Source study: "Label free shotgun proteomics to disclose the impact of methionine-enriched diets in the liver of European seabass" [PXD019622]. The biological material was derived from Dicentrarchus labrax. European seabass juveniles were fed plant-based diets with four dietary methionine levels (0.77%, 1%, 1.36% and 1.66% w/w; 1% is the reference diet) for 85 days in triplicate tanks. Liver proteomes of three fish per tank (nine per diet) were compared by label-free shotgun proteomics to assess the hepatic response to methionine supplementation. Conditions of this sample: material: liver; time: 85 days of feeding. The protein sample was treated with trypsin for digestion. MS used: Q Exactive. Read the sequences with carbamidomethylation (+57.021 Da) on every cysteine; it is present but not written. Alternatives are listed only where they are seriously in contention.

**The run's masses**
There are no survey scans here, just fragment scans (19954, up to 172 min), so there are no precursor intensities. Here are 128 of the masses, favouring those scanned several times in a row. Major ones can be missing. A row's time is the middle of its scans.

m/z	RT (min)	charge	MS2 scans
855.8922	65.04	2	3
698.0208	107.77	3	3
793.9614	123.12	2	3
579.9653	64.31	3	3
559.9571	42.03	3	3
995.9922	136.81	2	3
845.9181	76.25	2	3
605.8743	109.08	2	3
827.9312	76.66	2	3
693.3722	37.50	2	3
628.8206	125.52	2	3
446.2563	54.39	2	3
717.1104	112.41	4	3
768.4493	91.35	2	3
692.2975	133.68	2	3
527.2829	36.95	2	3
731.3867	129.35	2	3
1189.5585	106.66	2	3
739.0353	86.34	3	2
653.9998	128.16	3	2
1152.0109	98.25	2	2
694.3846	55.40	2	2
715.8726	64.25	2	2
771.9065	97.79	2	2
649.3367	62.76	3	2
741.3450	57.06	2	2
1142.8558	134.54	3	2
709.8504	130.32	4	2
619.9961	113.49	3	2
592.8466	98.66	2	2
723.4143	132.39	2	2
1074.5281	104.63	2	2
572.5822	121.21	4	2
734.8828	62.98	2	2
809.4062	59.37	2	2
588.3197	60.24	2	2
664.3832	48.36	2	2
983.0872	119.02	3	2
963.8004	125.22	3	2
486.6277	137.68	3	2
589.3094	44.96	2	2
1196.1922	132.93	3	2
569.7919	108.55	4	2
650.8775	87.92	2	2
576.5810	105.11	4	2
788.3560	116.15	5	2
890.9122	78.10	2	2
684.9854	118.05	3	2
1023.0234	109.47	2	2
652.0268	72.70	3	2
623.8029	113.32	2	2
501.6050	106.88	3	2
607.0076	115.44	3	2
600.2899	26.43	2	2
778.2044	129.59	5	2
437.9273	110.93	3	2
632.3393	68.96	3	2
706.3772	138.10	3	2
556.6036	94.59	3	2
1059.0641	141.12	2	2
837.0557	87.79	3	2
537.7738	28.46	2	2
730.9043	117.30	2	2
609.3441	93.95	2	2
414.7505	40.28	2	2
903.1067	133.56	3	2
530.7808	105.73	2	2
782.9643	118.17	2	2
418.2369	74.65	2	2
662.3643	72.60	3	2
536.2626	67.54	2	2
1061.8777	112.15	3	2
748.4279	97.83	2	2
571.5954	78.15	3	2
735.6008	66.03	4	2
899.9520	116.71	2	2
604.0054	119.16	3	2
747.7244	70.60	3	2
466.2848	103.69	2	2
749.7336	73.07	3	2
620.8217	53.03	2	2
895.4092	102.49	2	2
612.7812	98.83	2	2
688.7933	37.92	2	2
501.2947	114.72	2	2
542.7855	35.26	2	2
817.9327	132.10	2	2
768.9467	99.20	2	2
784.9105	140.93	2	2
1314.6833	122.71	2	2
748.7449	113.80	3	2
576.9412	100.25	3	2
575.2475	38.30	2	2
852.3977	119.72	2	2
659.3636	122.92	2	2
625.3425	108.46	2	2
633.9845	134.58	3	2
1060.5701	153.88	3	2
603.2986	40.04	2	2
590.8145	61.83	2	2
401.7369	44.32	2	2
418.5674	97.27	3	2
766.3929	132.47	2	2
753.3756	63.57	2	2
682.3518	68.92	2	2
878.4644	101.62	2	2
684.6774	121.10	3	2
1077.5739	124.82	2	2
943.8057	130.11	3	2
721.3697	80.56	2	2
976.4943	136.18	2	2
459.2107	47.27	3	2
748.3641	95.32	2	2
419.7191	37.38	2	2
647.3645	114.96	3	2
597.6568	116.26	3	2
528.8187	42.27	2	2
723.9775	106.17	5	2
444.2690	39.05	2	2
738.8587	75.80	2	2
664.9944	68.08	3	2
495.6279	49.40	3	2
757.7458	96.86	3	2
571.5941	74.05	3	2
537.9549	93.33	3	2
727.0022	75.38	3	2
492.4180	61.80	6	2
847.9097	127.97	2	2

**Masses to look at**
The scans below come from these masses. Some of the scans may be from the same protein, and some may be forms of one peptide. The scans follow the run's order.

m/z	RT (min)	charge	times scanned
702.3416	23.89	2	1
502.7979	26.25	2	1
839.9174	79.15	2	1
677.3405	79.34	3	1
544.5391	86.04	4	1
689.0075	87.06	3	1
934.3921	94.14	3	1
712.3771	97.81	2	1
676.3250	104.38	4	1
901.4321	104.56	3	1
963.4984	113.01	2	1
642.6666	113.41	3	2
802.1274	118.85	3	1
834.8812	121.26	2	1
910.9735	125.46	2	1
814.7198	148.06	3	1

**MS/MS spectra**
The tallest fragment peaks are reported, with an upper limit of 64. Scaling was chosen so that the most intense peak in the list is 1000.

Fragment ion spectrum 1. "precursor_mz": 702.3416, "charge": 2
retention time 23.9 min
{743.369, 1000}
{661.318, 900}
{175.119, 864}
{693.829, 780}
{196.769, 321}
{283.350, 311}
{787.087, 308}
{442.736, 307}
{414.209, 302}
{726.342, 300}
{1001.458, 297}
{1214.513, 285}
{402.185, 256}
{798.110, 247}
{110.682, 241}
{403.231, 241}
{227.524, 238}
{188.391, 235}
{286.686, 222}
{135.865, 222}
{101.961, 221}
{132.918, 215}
Sequence: RAGELTDEEVER - fairly high
Protein: Small ribosomal subunit protein uS13 (rps18, A0A8P4GEZ0)
Explained peaks: y1 = 175.12; y3 = 403.23; b4 = 414.21; y5 = 661.32; precursor-NH3^2+ = 693.83; b7-NH3 = 726.34; b7 = 743.37; b9 = 1001.46

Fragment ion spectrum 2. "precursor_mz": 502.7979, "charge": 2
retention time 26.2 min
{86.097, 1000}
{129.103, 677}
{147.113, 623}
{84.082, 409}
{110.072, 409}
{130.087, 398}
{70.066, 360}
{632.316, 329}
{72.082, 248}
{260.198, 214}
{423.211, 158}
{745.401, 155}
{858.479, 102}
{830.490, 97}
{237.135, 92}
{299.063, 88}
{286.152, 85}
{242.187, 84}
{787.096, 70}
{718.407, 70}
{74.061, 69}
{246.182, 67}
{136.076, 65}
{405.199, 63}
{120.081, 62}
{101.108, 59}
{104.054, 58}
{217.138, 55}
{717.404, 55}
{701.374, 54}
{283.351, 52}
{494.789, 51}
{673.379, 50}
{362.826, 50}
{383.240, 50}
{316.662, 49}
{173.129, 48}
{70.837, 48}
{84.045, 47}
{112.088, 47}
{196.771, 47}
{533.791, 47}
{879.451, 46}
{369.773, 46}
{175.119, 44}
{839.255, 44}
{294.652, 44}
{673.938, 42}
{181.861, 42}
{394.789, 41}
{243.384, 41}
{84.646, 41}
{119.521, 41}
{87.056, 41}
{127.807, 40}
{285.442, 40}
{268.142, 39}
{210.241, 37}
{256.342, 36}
Sequence: none found

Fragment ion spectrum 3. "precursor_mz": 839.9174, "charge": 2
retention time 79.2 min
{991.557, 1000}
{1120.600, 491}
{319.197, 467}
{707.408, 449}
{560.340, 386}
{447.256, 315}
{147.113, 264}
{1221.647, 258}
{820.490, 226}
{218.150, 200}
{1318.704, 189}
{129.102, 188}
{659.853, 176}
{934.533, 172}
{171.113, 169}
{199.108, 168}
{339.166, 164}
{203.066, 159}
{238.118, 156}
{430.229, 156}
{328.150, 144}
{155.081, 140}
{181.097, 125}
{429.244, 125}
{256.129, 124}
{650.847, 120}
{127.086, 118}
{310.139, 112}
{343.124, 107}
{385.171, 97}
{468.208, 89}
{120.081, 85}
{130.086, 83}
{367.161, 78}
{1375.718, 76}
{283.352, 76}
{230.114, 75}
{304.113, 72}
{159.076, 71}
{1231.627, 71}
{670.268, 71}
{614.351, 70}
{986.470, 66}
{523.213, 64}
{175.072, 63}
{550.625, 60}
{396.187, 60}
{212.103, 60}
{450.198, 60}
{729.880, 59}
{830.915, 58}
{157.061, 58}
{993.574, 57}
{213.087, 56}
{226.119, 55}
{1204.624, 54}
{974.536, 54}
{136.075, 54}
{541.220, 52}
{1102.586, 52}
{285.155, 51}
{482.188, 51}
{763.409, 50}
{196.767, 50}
Sequence: SDTGPTEGNLFLQTAK - high
Protein: Acyl-CoA dehydrogenase family member 11 (ACAD11, E6ZIY7)
Explained peaks: Imm-F = 120.08; internal GP-CO = 127.09; y1-H2O = 129.10; y1-NH3 = 130.09; y1 = 147.11; internal GP = 155.08; internal TG = 159.08; internal PT-CO = 171.11; a2 = 175.07; internal PT-H2O = 181.10; internal PT = 199.11; b2 = 203.07; internal QT-H2O = 212.10; y2 = 218.15; internal QT = 230.11; internal TGP-H2O = 238.12; internal TGP = 256.13; internal GNL = 285.16; b3 = 304.11; internal PTE-H2O = 310.14; y3 = 319.20; internal PTE = 328.15; b4-H2O = 343.12; internal GPTE = 385.17; y4-H2O = 429.24; y4-NH3 = 430.23; y4 = 447.26; b6-H2O = 541.22; y5 = 560.34; y12-H2O^2+ = 650.85; y12^2+ = 659.85; b7-H2O = 670.27; y6 = 707.41; y14-H2O^2+ = 729.88; y7 = 820.49; precursor-H2O^2+ = 830.92; y8 = 934.53; y9-NH3 = 974.54; y9 = 991.56; y10-H2O = 1102.59; y10 = 1120.60; y11-NH3 = 1204.62; y11 = 1221.65; y12 = 1318.70; y13 = 1375.72

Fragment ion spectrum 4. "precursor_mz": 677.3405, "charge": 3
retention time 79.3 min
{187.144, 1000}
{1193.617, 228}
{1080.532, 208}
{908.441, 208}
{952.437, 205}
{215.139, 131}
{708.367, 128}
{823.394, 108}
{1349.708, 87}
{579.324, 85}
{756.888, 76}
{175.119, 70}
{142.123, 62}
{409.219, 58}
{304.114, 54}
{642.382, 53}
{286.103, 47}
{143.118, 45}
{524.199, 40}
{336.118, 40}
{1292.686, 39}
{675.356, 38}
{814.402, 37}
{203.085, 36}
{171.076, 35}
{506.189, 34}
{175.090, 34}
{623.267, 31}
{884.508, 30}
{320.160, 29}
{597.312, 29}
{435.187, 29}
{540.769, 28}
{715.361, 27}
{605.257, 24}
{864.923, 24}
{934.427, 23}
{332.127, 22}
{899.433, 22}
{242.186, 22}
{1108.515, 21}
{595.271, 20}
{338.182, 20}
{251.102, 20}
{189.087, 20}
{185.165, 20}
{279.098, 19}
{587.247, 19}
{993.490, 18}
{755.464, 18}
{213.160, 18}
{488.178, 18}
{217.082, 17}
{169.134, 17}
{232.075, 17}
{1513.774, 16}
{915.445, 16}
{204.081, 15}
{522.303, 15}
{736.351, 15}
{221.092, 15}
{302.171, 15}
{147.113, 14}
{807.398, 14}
Sequence: TISTDYGVLKEDEGIAYR - high
Protein: thioredoxin-dependent peroxiredoxin (A0A8J9S2M9)
Explained peaks: internal ST-H2O = 171.08; y1 = 175.12; internal VL-CO = 185.17; a2 = 187.14; internal ST = 189.09; internal VL = 213.16; b2 = 215.14; internal TD = 217.08; internal YG = 221.09; internal LK = 242.19; internal DY-CO = 251.10; internal DY = 279.10; internal STD-H2O = 286.10; b3 = 302.17; internal STD = 304.11; internal YGV = 320.16; internal DYG = 336.12; y2 = 338.18; y3 = 409.22; internal DYGV = 435.19; y4 = 522.30; y9^2+ = 540.77; y5 = 579.32; y10^2+ = 597.31; y12^2+ = 675.36; y6 = 708.37; y13^2+ = 756.89; y14^2+ = 814.40; y7 = 823.39; y15^2+ = 864.92; y16-H2O^2+ = 899.43; y16^2+ = 908.44; y8-H2O = 934.43; y8 = 952.44; y9 = 1080.53; y10 = 1193.62; y11 = 1292.69; y12 = 1349.71

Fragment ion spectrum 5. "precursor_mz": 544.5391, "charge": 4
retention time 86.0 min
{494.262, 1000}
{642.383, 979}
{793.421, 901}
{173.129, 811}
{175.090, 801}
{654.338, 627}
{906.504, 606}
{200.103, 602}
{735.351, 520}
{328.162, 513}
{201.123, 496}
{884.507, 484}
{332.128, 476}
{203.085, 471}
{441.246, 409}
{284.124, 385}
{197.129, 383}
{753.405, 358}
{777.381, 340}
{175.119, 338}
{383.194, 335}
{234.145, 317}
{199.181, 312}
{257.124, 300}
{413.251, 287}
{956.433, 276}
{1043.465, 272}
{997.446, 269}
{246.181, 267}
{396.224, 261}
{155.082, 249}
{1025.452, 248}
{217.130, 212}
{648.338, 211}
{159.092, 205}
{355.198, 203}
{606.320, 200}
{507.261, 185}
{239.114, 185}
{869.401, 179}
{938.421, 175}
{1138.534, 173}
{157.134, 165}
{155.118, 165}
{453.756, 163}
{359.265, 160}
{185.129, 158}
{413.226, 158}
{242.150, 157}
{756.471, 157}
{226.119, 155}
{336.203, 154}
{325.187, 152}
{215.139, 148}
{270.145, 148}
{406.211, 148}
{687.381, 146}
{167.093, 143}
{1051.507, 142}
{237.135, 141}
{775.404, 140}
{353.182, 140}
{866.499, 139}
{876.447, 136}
Sequence: LSSSITHEVDSILGNKPYSK - fairly high
Protein: Voltage-gated potassium channel subunit beta-1 (kcnab2a, A0A8P4KAZ2)
Explained peaks: a2 = 173.13; b2 = 201.12; y2 = 234.15; b3-H2O = 270.15; internal LGNK = 413.25; y8^2+ = 453.76; y4 = 494.26; y7-H2O = 775.40; y7 = 793.42; y8 = 906.50; b10-H2O = 1051.51; b11-H2O = 1138.53

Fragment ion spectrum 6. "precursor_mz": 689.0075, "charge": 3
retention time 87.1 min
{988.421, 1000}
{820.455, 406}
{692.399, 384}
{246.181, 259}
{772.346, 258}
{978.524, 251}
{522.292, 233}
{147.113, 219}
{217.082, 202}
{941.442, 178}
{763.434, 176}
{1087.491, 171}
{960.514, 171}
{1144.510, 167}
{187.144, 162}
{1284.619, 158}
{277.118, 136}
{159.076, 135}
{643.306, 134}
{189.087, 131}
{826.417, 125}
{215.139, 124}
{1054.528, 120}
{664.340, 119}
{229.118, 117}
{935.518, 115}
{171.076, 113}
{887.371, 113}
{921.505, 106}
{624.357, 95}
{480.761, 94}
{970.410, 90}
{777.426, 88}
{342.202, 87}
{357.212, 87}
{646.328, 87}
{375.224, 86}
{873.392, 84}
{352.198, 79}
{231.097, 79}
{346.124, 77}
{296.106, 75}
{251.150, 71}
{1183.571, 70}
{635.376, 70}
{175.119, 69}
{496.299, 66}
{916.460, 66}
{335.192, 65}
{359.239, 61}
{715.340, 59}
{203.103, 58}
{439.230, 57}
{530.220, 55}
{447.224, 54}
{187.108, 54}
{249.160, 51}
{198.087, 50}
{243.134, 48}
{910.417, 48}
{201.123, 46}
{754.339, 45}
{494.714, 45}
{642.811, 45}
Sequence: TDELREEDVGTGAGLFEVK - high
Protein: T-complex protein 1 subunit gamma (cct3, A0A8P4GF24)
Explained peaks: y1 = 147.11; internal GT = 159.08; a2 = 189.09; internal EV-CO = 201.12; internal EL-CO = 215.14; b2 = 217.08; internal EV = 229.12; internal EL = 243.13; y2 = 246.18; internal FE = 277.12; b3 = 346.12; y3-H2O = 357.21; y3 = 375.22; internal GLFE = 447.22; y10-H2O^2+ = 480.76; b8^2+ = 494.71; y4 = 522.29; internal REED = 530.22; y5 = 635.38; y6 = 692.40; y7 = 763.43; y8 = 820.46; b7 = 873.39; b17^2+ = 910.42; y17-NH3^2+ = 916.46; y9 = 921.51; y10-H2O = 960.51; b8-H2O = 970.41; y10 = 978.52; b8 = 988.42; b9 = 1087.49; b10 = 1144.51

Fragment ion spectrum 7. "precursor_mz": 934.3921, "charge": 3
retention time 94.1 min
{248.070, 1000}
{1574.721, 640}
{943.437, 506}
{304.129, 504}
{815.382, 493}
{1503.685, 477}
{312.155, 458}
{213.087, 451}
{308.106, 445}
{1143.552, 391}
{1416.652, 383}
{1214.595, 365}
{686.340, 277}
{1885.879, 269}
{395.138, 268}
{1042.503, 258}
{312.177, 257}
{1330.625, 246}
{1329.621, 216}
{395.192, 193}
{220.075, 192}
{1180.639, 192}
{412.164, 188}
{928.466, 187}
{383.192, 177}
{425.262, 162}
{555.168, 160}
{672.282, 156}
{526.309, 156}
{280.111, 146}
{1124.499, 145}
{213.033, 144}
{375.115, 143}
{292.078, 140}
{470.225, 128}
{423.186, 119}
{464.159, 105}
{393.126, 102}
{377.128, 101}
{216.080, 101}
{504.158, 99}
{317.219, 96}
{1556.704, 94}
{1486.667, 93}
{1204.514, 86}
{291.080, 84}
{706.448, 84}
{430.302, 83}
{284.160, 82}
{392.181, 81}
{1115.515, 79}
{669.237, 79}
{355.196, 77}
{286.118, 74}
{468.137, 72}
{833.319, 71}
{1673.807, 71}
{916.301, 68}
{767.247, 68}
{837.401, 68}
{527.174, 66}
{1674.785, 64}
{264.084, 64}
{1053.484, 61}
Sequence: SCFCMTEPDVASSDATNIECTLHR - high
Protein: Acyl-CoA dehydrogenase family member 11 (ACAD11, E6ZIY7)
Explained peaks: internal PD = 213.09; a2 = 220.08; b2 = 248.07; internal CM-CO = 264.08; internal CF-CO = 280.11; internal CM = 292.08; internal CF = 308.11; internal PDV = 312.16; y2 = 312.18; internal CMT-H2O = 375.12; b3-H2O = 377.13; internal PDVA = 383.19; internal CMT = 393.13; b3 = 395.14; y3 = 425.26; internal CFC = 468.14; internal PDVAS = 470.23; y4 = 526.31; a4 = 527.17; b4 = 555.17; y5 = 686.34; y6 = 815.38; y15^2+ = 837.40; b7 = 916.30; y7 = 928.47; y17^2+ = 943.44; y8 = 1042.50; y9 = 1143.55; y10 = 1214.60; y11 = 1329.62; y11 isotope = 1330.63; y12 = 1416.65; y13-NH3 = 1486.67; y13 = 1503.69; y14-H2O = 1556.70; y14 = 1574.72; y17 = 1885.88

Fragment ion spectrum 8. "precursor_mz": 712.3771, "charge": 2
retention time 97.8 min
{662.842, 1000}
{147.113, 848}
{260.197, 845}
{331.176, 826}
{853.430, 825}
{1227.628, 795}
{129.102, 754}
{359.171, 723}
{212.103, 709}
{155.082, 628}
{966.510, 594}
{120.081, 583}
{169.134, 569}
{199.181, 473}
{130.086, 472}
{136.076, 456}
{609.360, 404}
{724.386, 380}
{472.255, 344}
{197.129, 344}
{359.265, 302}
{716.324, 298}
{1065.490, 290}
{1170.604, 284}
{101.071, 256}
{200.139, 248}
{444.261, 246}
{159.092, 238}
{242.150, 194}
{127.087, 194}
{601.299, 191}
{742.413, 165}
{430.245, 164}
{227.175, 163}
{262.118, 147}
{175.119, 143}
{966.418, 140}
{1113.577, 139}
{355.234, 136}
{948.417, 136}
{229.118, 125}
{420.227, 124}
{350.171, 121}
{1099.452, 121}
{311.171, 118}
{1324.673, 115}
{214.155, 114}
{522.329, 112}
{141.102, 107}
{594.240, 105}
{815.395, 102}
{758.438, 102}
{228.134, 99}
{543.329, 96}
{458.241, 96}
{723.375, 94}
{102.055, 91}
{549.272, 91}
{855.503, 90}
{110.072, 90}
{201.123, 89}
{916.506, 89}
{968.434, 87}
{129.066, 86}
Sequence: VPGGFIEDSYVLK - high
Protein: T-complex protein 1 subunit gamma (cct3, A0A8P4GF24)
Explained peaks: Imm-E = 102.06; Imm-F = 120.08; internal PG-CO = 127.09; y1-H2O = 129.10; y1-NH3 = 130.09; Imm-Y = 136.08; y1 = 147.11; internal PG = 155.08; a2 = 169.13; b2 = 197.13; internal PGG = 212.10; y2 = 260.20; internal GGF = 262.12; b4 = 311.17; internal SYV = 350.17; internal PGGF = 359.17; y3 = 359.27; a5 = 430.25; b5 = 458.24; internal PGGFI = 472.26; y4 = 522.33; internal PGGFIE = 601.30; y5 = 609.36; y12^2+ = 662.84; y6 = 724.39; b8 = 815.40; y7 = 853.43; y8 = 966.51; b10 = 1065.49; y9 = 1113.58; y10 = 1170.60; y11 = 1227.63; y12 = 1324.67

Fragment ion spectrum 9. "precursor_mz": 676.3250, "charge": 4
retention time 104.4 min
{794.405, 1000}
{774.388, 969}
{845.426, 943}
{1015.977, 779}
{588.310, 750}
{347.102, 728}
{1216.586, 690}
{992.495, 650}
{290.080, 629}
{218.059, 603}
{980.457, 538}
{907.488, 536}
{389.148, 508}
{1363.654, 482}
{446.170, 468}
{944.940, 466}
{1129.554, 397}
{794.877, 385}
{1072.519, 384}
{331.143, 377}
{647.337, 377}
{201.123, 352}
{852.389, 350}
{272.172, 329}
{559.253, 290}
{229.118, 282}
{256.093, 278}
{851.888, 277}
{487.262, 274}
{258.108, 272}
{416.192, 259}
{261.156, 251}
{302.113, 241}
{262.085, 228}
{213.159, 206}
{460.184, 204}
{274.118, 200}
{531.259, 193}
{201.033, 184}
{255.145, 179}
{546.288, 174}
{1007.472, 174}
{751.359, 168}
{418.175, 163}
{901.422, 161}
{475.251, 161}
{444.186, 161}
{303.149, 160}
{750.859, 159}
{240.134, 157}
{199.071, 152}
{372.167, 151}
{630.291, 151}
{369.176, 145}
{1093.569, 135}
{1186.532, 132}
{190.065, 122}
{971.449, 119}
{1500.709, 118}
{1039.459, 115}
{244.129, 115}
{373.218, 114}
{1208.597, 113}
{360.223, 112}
Sequence: IGCEVIAASVDSHFSHFAWTNTPR - high
Protein: thioredoxin-dependent peroxiredoxin (A0A8J9S2M9)
Explained peaks: internal GC-CO = 190.07; internal EV-CO = 201.12; internal VI = 213.16; internal GC = 218.06; internal EV = 229.12; y2-NH3 = 255.15; internal CE-CO = 262.09; y2 = 272.17; internal CE = 290.08; a3 = 303.15; b3 = 331.14; internal GCE = 347.10; internal SHF = 372.17; y3 = 373.22; internal CEV = 389.15; internal GCEV = 446.17; b4 = 460.18; y4 = 487.26; a5 = 531.26; b5 = 559.25; y5 = 588.31; y16^3+ = 630.29; y12^2+ = 750.86; y12^2+ isotope = 751.36; y6 = 774.39; y7 = 845.43; y14^2+ = 851.89; y14^2+ isotope = 852.39; y15^2+ = 901.42; y16^2+ = 944.94; y17-H2O^2+ = 971.45; y17^2+ = 980.46; y8 = 992.50; y18-NH3^2+ = 1007.47; y18^2+ = 1015.98; y19^2+ = 1072.52; y9 = 1129.55; y10 = 1216.59; y11 = 1363.65; y12 = 1500.71
Looks chimeric with: AADWLFTADVNK, 2+, precursor 675.84. Ions: b3 = 258.11; y2 = 261.16; y3 = 360.22; b4 = 444.19; y4 = 475.25; y5 = 546.29; y6 = 647.34; y7 = 794.41; y8 = 907.49; y9 = 1093.57; y10 = 1208.60

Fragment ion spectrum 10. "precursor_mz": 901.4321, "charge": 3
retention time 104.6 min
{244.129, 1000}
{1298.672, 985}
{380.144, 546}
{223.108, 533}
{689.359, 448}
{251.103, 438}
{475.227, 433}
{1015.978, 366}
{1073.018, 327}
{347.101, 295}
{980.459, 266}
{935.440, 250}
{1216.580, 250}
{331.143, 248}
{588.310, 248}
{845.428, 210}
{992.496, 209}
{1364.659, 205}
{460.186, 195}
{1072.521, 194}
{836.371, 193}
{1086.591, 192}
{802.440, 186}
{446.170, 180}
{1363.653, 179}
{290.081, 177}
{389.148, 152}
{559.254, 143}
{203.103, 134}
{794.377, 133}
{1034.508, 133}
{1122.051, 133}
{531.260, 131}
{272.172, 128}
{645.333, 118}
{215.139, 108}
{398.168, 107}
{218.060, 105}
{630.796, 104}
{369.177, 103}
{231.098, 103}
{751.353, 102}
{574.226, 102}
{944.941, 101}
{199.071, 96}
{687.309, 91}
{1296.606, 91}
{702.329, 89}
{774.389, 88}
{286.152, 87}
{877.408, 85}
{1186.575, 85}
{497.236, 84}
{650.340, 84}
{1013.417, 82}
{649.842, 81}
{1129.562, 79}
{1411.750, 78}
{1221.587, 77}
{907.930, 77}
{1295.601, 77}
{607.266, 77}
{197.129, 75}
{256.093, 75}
Same neutral mass as scan 9, in a different charge state and at about the same time. The peaks in common include that scan's y8, y9, y10, y11, y16^2+, y17^2+, y18^2+ and y19^2+.
Sequence: IGCEVIAASVDSHFSHFAWTNTPR - high
Protein: thioredoxin-dependent peroxiredoxin (A0A8J9S2M9)
Explained peaks: y2 = 272.17; b3 = 331.14; internal GCE = 347.10; internal CEV = 389.15; internal GCEV = 446.17; b4 = 460.19; a5 = 531.26; b5 = 559.25; y5 = 588.31; y6 = 774.39; y13^2+ = 794.38; y7 = 845.43; y16^2+ = 944.94; y17^2+ = 980.46; y8 = 992.50; y18^2+ = 1015.98; y19^2+ = 1072.52; y19^2+ isotope = 1073.02; y20^2+ = 1122.05; y9 = 1129.56; y21^2+ = 1186.58; y10 = 1216.58; y11 = 1363.65; y11 isotope = 1364.66

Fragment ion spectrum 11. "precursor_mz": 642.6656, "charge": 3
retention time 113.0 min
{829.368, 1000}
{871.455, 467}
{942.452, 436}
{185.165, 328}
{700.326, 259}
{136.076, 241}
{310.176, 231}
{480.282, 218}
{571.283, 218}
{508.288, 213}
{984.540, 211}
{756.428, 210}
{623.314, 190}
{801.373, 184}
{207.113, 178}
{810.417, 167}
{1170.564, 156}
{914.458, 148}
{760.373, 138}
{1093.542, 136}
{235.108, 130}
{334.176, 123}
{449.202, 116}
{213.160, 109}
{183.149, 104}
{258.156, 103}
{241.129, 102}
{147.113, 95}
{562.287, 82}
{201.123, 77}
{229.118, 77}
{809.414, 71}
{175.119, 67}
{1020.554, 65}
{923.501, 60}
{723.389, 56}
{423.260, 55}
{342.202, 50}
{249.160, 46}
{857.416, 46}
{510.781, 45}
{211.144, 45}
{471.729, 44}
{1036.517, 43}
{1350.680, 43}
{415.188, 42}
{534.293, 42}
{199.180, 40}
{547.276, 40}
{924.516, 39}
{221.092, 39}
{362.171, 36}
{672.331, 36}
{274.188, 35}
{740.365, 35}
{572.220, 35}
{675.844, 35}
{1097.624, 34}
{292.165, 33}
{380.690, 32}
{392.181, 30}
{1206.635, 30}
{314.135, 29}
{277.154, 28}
Sequence: TRPTDEELLDLYGLYK - high
Protein: Acyl-CoA binding domain containing 7 (A0A8C4I8X7)
Explained peaks: Imm-Y = 136.08; y1 = 147.11; internal LD-CO = 201.12; internal YG = 221.09; internal LD = 229.12; b2-NH3 = 241.13; internal LY-CO = 249.16; b2 = 258.16; internal LY = 277.15; y2-H2O = 292.17; y2 = 310.18; internal PTD = 314.14; internal LYG = 334.18; internal LLD = 342.20; internal DLY = 392.18; b7^2+ = 415.19; y3 = 423.26; internal DLYG = 449.20; b8^2+ = 471.73; y4 = 480.28; b5 = 571.28; internal PTDEE = 572.22; a6 = 672.33; b6 = 700.33; y6 = 756.43; a7 = 801.37; b7 = 829.37; y7 = 871.46; a8 = 914.46; b8 = 942.45; y8 = 984.54; y9 = 1097.62; b10 = 1170.56

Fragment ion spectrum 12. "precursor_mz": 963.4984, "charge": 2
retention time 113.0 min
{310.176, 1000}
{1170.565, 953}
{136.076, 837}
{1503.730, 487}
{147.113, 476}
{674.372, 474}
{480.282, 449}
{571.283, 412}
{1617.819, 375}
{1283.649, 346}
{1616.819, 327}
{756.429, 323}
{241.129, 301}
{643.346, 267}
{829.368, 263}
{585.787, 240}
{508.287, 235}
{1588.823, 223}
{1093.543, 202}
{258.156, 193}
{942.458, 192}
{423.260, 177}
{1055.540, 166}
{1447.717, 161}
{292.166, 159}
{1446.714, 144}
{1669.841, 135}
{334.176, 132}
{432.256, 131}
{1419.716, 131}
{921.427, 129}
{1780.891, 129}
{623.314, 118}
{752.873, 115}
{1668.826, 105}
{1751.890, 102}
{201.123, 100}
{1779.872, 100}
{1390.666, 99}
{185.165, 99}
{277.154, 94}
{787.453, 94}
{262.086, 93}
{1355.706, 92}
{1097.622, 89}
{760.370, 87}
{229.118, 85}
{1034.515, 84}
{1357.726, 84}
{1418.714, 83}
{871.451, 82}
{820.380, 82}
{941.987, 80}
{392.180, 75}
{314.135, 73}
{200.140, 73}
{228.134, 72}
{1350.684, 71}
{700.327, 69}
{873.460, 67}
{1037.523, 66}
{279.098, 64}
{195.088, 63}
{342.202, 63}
Same neutral mass as scan 11, at another charge and at about the same time. Shared peaks include scan 11's b10, y1, y2, y3, y4, y6, y7 and y9.
Sequence: TRPTDEELLDLYGLYK - high
Protein: Acyl-CoA binding domain containing 7 (A0A8C4I8X7)
Explained peaks: Imm-Y = 136.08; y1 = 147.11; internal LD-CO = 201.12; internal LD = 229.12; b2-NH3 = 241.13; b2 = 258.16; internal LY = 277.15; y2-H2O = 292.17; y2 = 310.18; internal PTD = 314.14; internal LYG = 334.18; internal LLD = 342.20; internal DLY = 392.18; y3 = 423.26; y4 = 480.28; b5 = 571.28; b10^2+ = 585.79; y5 = 643.35; b6 = 700.33; y6 = 756.43; b7 = 829.37; y7 = 871.45; b8 = 942.46; b9-H2O = 1037.52; b9 = 1055.54; y9 = 1097.62; b10 = 1170.57; b11 = 1283.65; y11 = 1355.71; a12 = 1418.71; a12 isotope = 1419.72; b12 = 1446.71; b12 isotope = 1447.72; b13 = 1503.73; a14 = 1588.82; b14 = 1616.82; b14 isotope = 1617.82; y14 = 1668.83; y14 isotope = 1669.84; a15 = 1751.89; b15 = 1779.87

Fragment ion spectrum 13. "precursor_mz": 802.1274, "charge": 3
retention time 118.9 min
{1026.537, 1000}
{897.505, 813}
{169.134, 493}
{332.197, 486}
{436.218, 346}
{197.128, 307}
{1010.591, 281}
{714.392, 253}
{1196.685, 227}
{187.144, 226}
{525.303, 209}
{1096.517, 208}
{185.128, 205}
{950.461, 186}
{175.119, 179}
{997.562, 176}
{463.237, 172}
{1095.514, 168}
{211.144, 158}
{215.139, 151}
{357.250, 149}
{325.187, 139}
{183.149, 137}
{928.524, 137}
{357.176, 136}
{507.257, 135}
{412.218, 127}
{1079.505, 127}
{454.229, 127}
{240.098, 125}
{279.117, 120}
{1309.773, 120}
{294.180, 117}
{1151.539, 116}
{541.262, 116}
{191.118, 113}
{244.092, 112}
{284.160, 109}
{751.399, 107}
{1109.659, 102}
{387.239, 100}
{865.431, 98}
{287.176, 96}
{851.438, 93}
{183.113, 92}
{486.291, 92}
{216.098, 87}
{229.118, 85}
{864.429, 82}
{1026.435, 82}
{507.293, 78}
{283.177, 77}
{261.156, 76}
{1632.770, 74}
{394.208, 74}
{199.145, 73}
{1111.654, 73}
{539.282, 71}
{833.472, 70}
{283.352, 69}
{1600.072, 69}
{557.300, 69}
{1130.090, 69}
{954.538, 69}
Sequence: LTPVSAGIIDQLSVLPGKEEPIK - fairly high
Protein: WD repeat domain 7 (LOC127370229, A0A8C4DXN0)
Explained peaks: a2 = 187.14; b2-H2O = 197.13; b2 = 215.14; internal SAG = 216.10; internal PGK = 283.18; internal PVS = 284.16; b3-H2O = 294.18; internal IDQ = 357.18; y3 = 357.25; internal PGKE = 412.22; y4 = 486.29; internal PVSAGI = 525.30; internal PGKEE = 541.26; y15^2+ = 833.47; y8 = 897.51; y19^2+ = 997.56; y9 = 1010.59; y10 = 1109.66; y11 = 1196.69; y12 = 1309.77

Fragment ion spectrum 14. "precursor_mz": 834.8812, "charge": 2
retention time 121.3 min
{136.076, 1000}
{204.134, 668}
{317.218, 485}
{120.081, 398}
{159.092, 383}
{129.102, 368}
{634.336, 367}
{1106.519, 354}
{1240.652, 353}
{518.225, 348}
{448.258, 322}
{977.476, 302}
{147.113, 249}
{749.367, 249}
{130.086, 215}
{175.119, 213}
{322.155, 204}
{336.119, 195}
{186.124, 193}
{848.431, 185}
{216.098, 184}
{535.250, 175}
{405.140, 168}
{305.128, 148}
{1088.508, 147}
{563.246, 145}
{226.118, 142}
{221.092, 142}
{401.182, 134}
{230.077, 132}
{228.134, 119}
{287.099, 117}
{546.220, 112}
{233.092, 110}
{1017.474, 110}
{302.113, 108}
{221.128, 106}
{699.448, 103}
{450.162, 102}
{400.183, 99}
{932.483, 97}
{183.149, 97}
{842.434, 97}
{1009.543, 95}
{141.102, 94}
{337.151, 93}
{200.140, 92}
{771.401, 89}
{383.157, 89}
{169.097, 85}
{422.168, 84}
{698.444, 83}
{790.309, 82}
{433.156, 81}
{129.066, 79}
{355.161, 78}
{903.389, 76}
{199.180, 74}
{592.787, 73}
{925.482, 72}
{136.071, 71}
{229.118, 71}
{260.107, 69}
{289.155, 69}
Sequence: YGDNLEEVDWMIGK - high
Protein: Sulfatase N-terminal domain-containing protein (arsh, A0A8C4EWY2)
Explained peaks: y1-H2O = 129.10; y1-NH3 = 130.09; Imm-Y = 136.08; y1 = 147.11; Imm-W = 159.09; y2-H2O = 186.12; internal NL-CO = 200.14; y2 = 204.13; b2 = 221.09; internal NL = 228.13; internal EV = 229.12; internal DN = 230.08; internal GDN = 287.10; internal DW = 302.11; y3 = 317.22; b3 = 336.12; internal GDNL = 400.18; internal VDW = 401.18; a4 = 422.17; internal DWM = 433.16; y4 = 448.26; b4 = 450.16; a5 = 535.25; b5-NH3 = 546.22; b5 = 563.25; y5 = 634.34; y6 = 749.37; y7 = 848.43; y8 = 977.48; y9-H2O = 1088.51; y9 = 1106.52

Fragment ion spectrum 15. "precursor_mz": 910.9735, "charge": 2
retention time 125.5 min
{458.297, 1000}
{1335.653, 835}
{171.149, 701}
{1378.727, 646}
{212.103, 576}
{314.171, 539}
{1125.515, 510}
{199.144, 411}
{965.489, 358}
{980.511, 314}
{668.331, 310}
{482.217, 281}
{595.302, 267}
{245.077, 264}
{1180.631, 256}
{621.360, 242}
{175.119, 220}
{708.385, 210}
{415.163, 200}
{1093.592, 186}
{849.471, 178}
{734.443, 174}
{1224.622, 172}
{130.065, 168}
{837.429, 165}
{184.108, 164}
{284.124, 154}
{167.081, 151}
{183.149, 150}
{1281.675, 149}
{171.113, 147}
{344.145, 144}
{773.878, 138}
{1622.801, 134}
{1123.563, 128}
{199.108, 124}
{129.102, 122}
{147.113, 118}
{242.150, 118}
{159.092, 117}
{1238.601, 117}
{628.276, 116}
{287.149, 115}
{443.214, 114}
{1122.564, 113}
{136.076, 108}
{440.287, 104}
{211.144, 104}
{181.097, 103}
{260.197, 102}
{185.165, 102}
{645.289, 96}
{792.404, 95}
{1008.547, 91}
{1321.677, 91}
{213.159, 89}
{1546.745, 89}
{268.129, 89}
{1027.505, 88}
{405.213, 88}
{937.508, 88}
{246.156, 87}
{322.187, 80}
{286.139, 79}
Sequence: VVDEPTSLMDLYPTLK - high
Protein: Sulfatase N-terminal domain-containing protein (arsh, A0A8C4EWY2)
Explained peaks: y1-H2O = 129.10; Imm-Y = 136.08; y1 = 147.11; internal PT-CO = 171.11; a2 = 171.15; internal PT-H2O = 181.10; internal PT = 199.11; b2 = 199.14; internal DE = 245.08; y2 = 260.20; internal PTS-H2O = 268.13; internal PTS = 286.14; b3 = 314.17; internal VDE = 344.15; y4-H2O = 440.29; b4 = 443.21; y4 = 458.30; y5 = 621.36; internal PTSLMD = 645.29; y6 = 734.44; y7 = 849.47; y8 = 980.51; y9 = 1093.59; y10 = 1180.63; y11 = 1281.68; y12 = 1378.73; y14 = 1622.80
Looks chimeric with: WSPNPLCQEIICFR, 2+, precursor 910.44. Ions: y1 = 175.12; y2 = 322.19; y3 = 482.22; y4 = 595.30; y5 = 708.39; y6 = 837.43; y7 = 965.49; y8 = 1125.52; y9 = 1238.60; y10 = 1335.65; y12 = 1546.75

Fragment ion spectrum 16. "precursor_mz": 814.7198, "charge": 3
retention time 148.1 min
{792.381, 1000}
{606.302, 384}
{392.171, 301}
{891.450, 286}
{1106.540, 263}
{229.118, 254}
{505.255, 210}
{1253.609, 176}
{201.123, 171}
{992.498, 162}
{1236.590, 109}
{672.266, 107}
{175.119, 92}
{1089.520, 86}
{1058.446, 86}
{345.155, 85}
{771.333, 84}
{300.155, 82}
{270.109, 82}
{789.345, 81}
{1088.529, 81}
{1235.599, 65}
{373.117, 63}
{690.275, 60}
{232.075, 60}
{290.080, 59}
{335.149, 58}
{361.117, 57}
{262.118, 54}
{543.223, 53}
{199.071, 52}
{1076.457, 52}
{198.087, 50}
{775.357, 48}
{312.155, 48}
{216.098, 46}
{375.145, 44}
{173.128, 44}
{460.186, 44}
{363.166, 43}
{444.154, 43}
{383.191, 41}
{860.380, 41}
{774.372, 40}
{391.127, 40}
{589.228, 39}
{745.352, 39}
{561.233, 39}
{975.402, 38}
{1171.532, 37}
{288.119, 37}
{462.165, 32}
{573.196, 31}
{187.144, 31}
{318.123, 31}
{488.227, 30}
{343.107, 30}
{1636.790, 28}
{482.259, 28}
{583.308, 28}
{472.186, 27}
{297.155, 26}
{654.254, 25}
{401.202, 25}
Sequence: VEACETVADTLFNTVWTLGCR - high
Protein: Group XIIB secretory phospholipase A2-like protein (PLA2G12B, A0A172EAM2)
Explained peaks: y1 = 175.12; internal NT-H2O = 198.09; a2 = 201.12; internal NT = 216.10; b2 = 229.12; internal AC = 232.08; internal FN = 262.12; internal ADT-H2O = 270.11; internal ADT = 288.12; internal CE = 290.08; b3 = 300.16; y2-NH3 = 318.12; y2 = 335.15; internal EAC-H2O = 343.11; internal FNT-H2O = 345.16; internal EAC = 361.12; internal FNT = 363.17; internal CET-H2O = 373.12; y3-NH3 = 375.15; internal CET = 391.13; y3 = 392.17; internal ETVA = 401.20; b4 = 460.19; internal ACET = 462.17; y4-NH3 = 488.23; y4 = 505.26; a5 = 561.23; b5 = 589.23; y5 = 606.30; b6-H2O = 672.27; b6 = 690.28; b7-H2O = 771.33; y6-H2O = 774.37; y6-NH3 = 775.36; b7 = 789.35; y6 = 792.38; b8 = 860.38; y7 = 891.45; b9 = 975.40; y8 = 992.50; b10-H2O = 1058.45; b10 = 1076.46; y9-H2O = 1088.53; y9-NH3 = 1089.52; y9 = 1106.54; b11-H2O = 1171.53; y10-H2O = 1235.60; y10-NH3 = 1236.59; y10 = 1253.61; y14-NH3 = 1636.79

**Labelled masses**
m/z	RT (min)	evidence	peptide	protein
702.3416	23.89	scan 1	RAGELTDEEVER	rps18
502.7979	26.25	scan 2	unassigned	-
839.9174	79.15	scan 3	SDTGPTEGNLFLQTAK	ACAD11
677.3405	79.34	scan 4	TISTDYGVLKEDEGIAYR	thioredoxin-dependent peroxiredoxin (A0A8J9S2M9)
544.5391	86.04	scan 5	LSSSITHEVDSILGNKPYSK	kcnab2a
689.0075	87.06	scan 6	TDELREEDVGTGAGLFEVK	cct3
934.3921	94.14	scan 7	SCFCMTEPDVASSDATNIECTLHR	ACAD11
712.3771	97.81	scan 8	VPGGFIEDSYVLK	cct3
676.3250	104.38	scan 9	IGCEVIAASVDSHFSHFAWTNTPR	thioredoxin-dependent peroxiredoxin (A0A8J9S2M9)
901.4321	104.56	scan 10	IGCEVIAASVDSHFSHFAWTNTPR	thioredoxin-dependent peroxiredoxin (A0A8J9S2M9)
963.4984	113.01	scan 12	TRPTDEELLDLYGLYK	Acyl-CoA binding domain containing 7 (A0A8C4I8X7)
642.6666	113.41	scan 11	TRPTDEELLDLYGLYK	Acyl-CoA binding domain containing 7 (A0A8C4I8X7)
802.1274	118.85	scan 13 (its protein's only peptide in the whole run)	LTPVSAGIIDQLSVLPGKEEPIK	WD repeat domain 7 (A0A8C4DXN0) (rests on one peptide)
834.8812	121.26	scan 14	YGDNLEEVDWMIGK	arsh
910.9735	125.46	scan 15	VVDEPTSLMDLYPTLK	arsh
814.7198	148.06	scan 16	VEACETVADTLFNTVWTLGCR	PLA2G12B

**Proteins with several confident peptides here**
- Scans 3 and 7: 2 peptides of Acyl-CoA dehydrogenase family member 11 (ACAD11, E6ZIY7). These scans cover residues 370-385 and 509-532 of its 788 residues.
- Scans 4, 9 and 10: 2 peptides of thioredoxin-dependent peroxiredoxin (A0A8J9S2M9). These scans cover residues 69-92 and 111-128 of its 198 residues.
- Scans 6 and 8: 2 peptides of T-complex protein 1 subunit gamma (cct3, A0A8P4GF24). These scans cover residues 203-215 and 334-352 of its 540 residues.
- Scans 14 and 15: 2 peptides of Sulfatase N-terminal domain-containing protein (arsh, A0A8C4EWY2). These scans cover residues 311-324 and 397-412 of its 598 residues.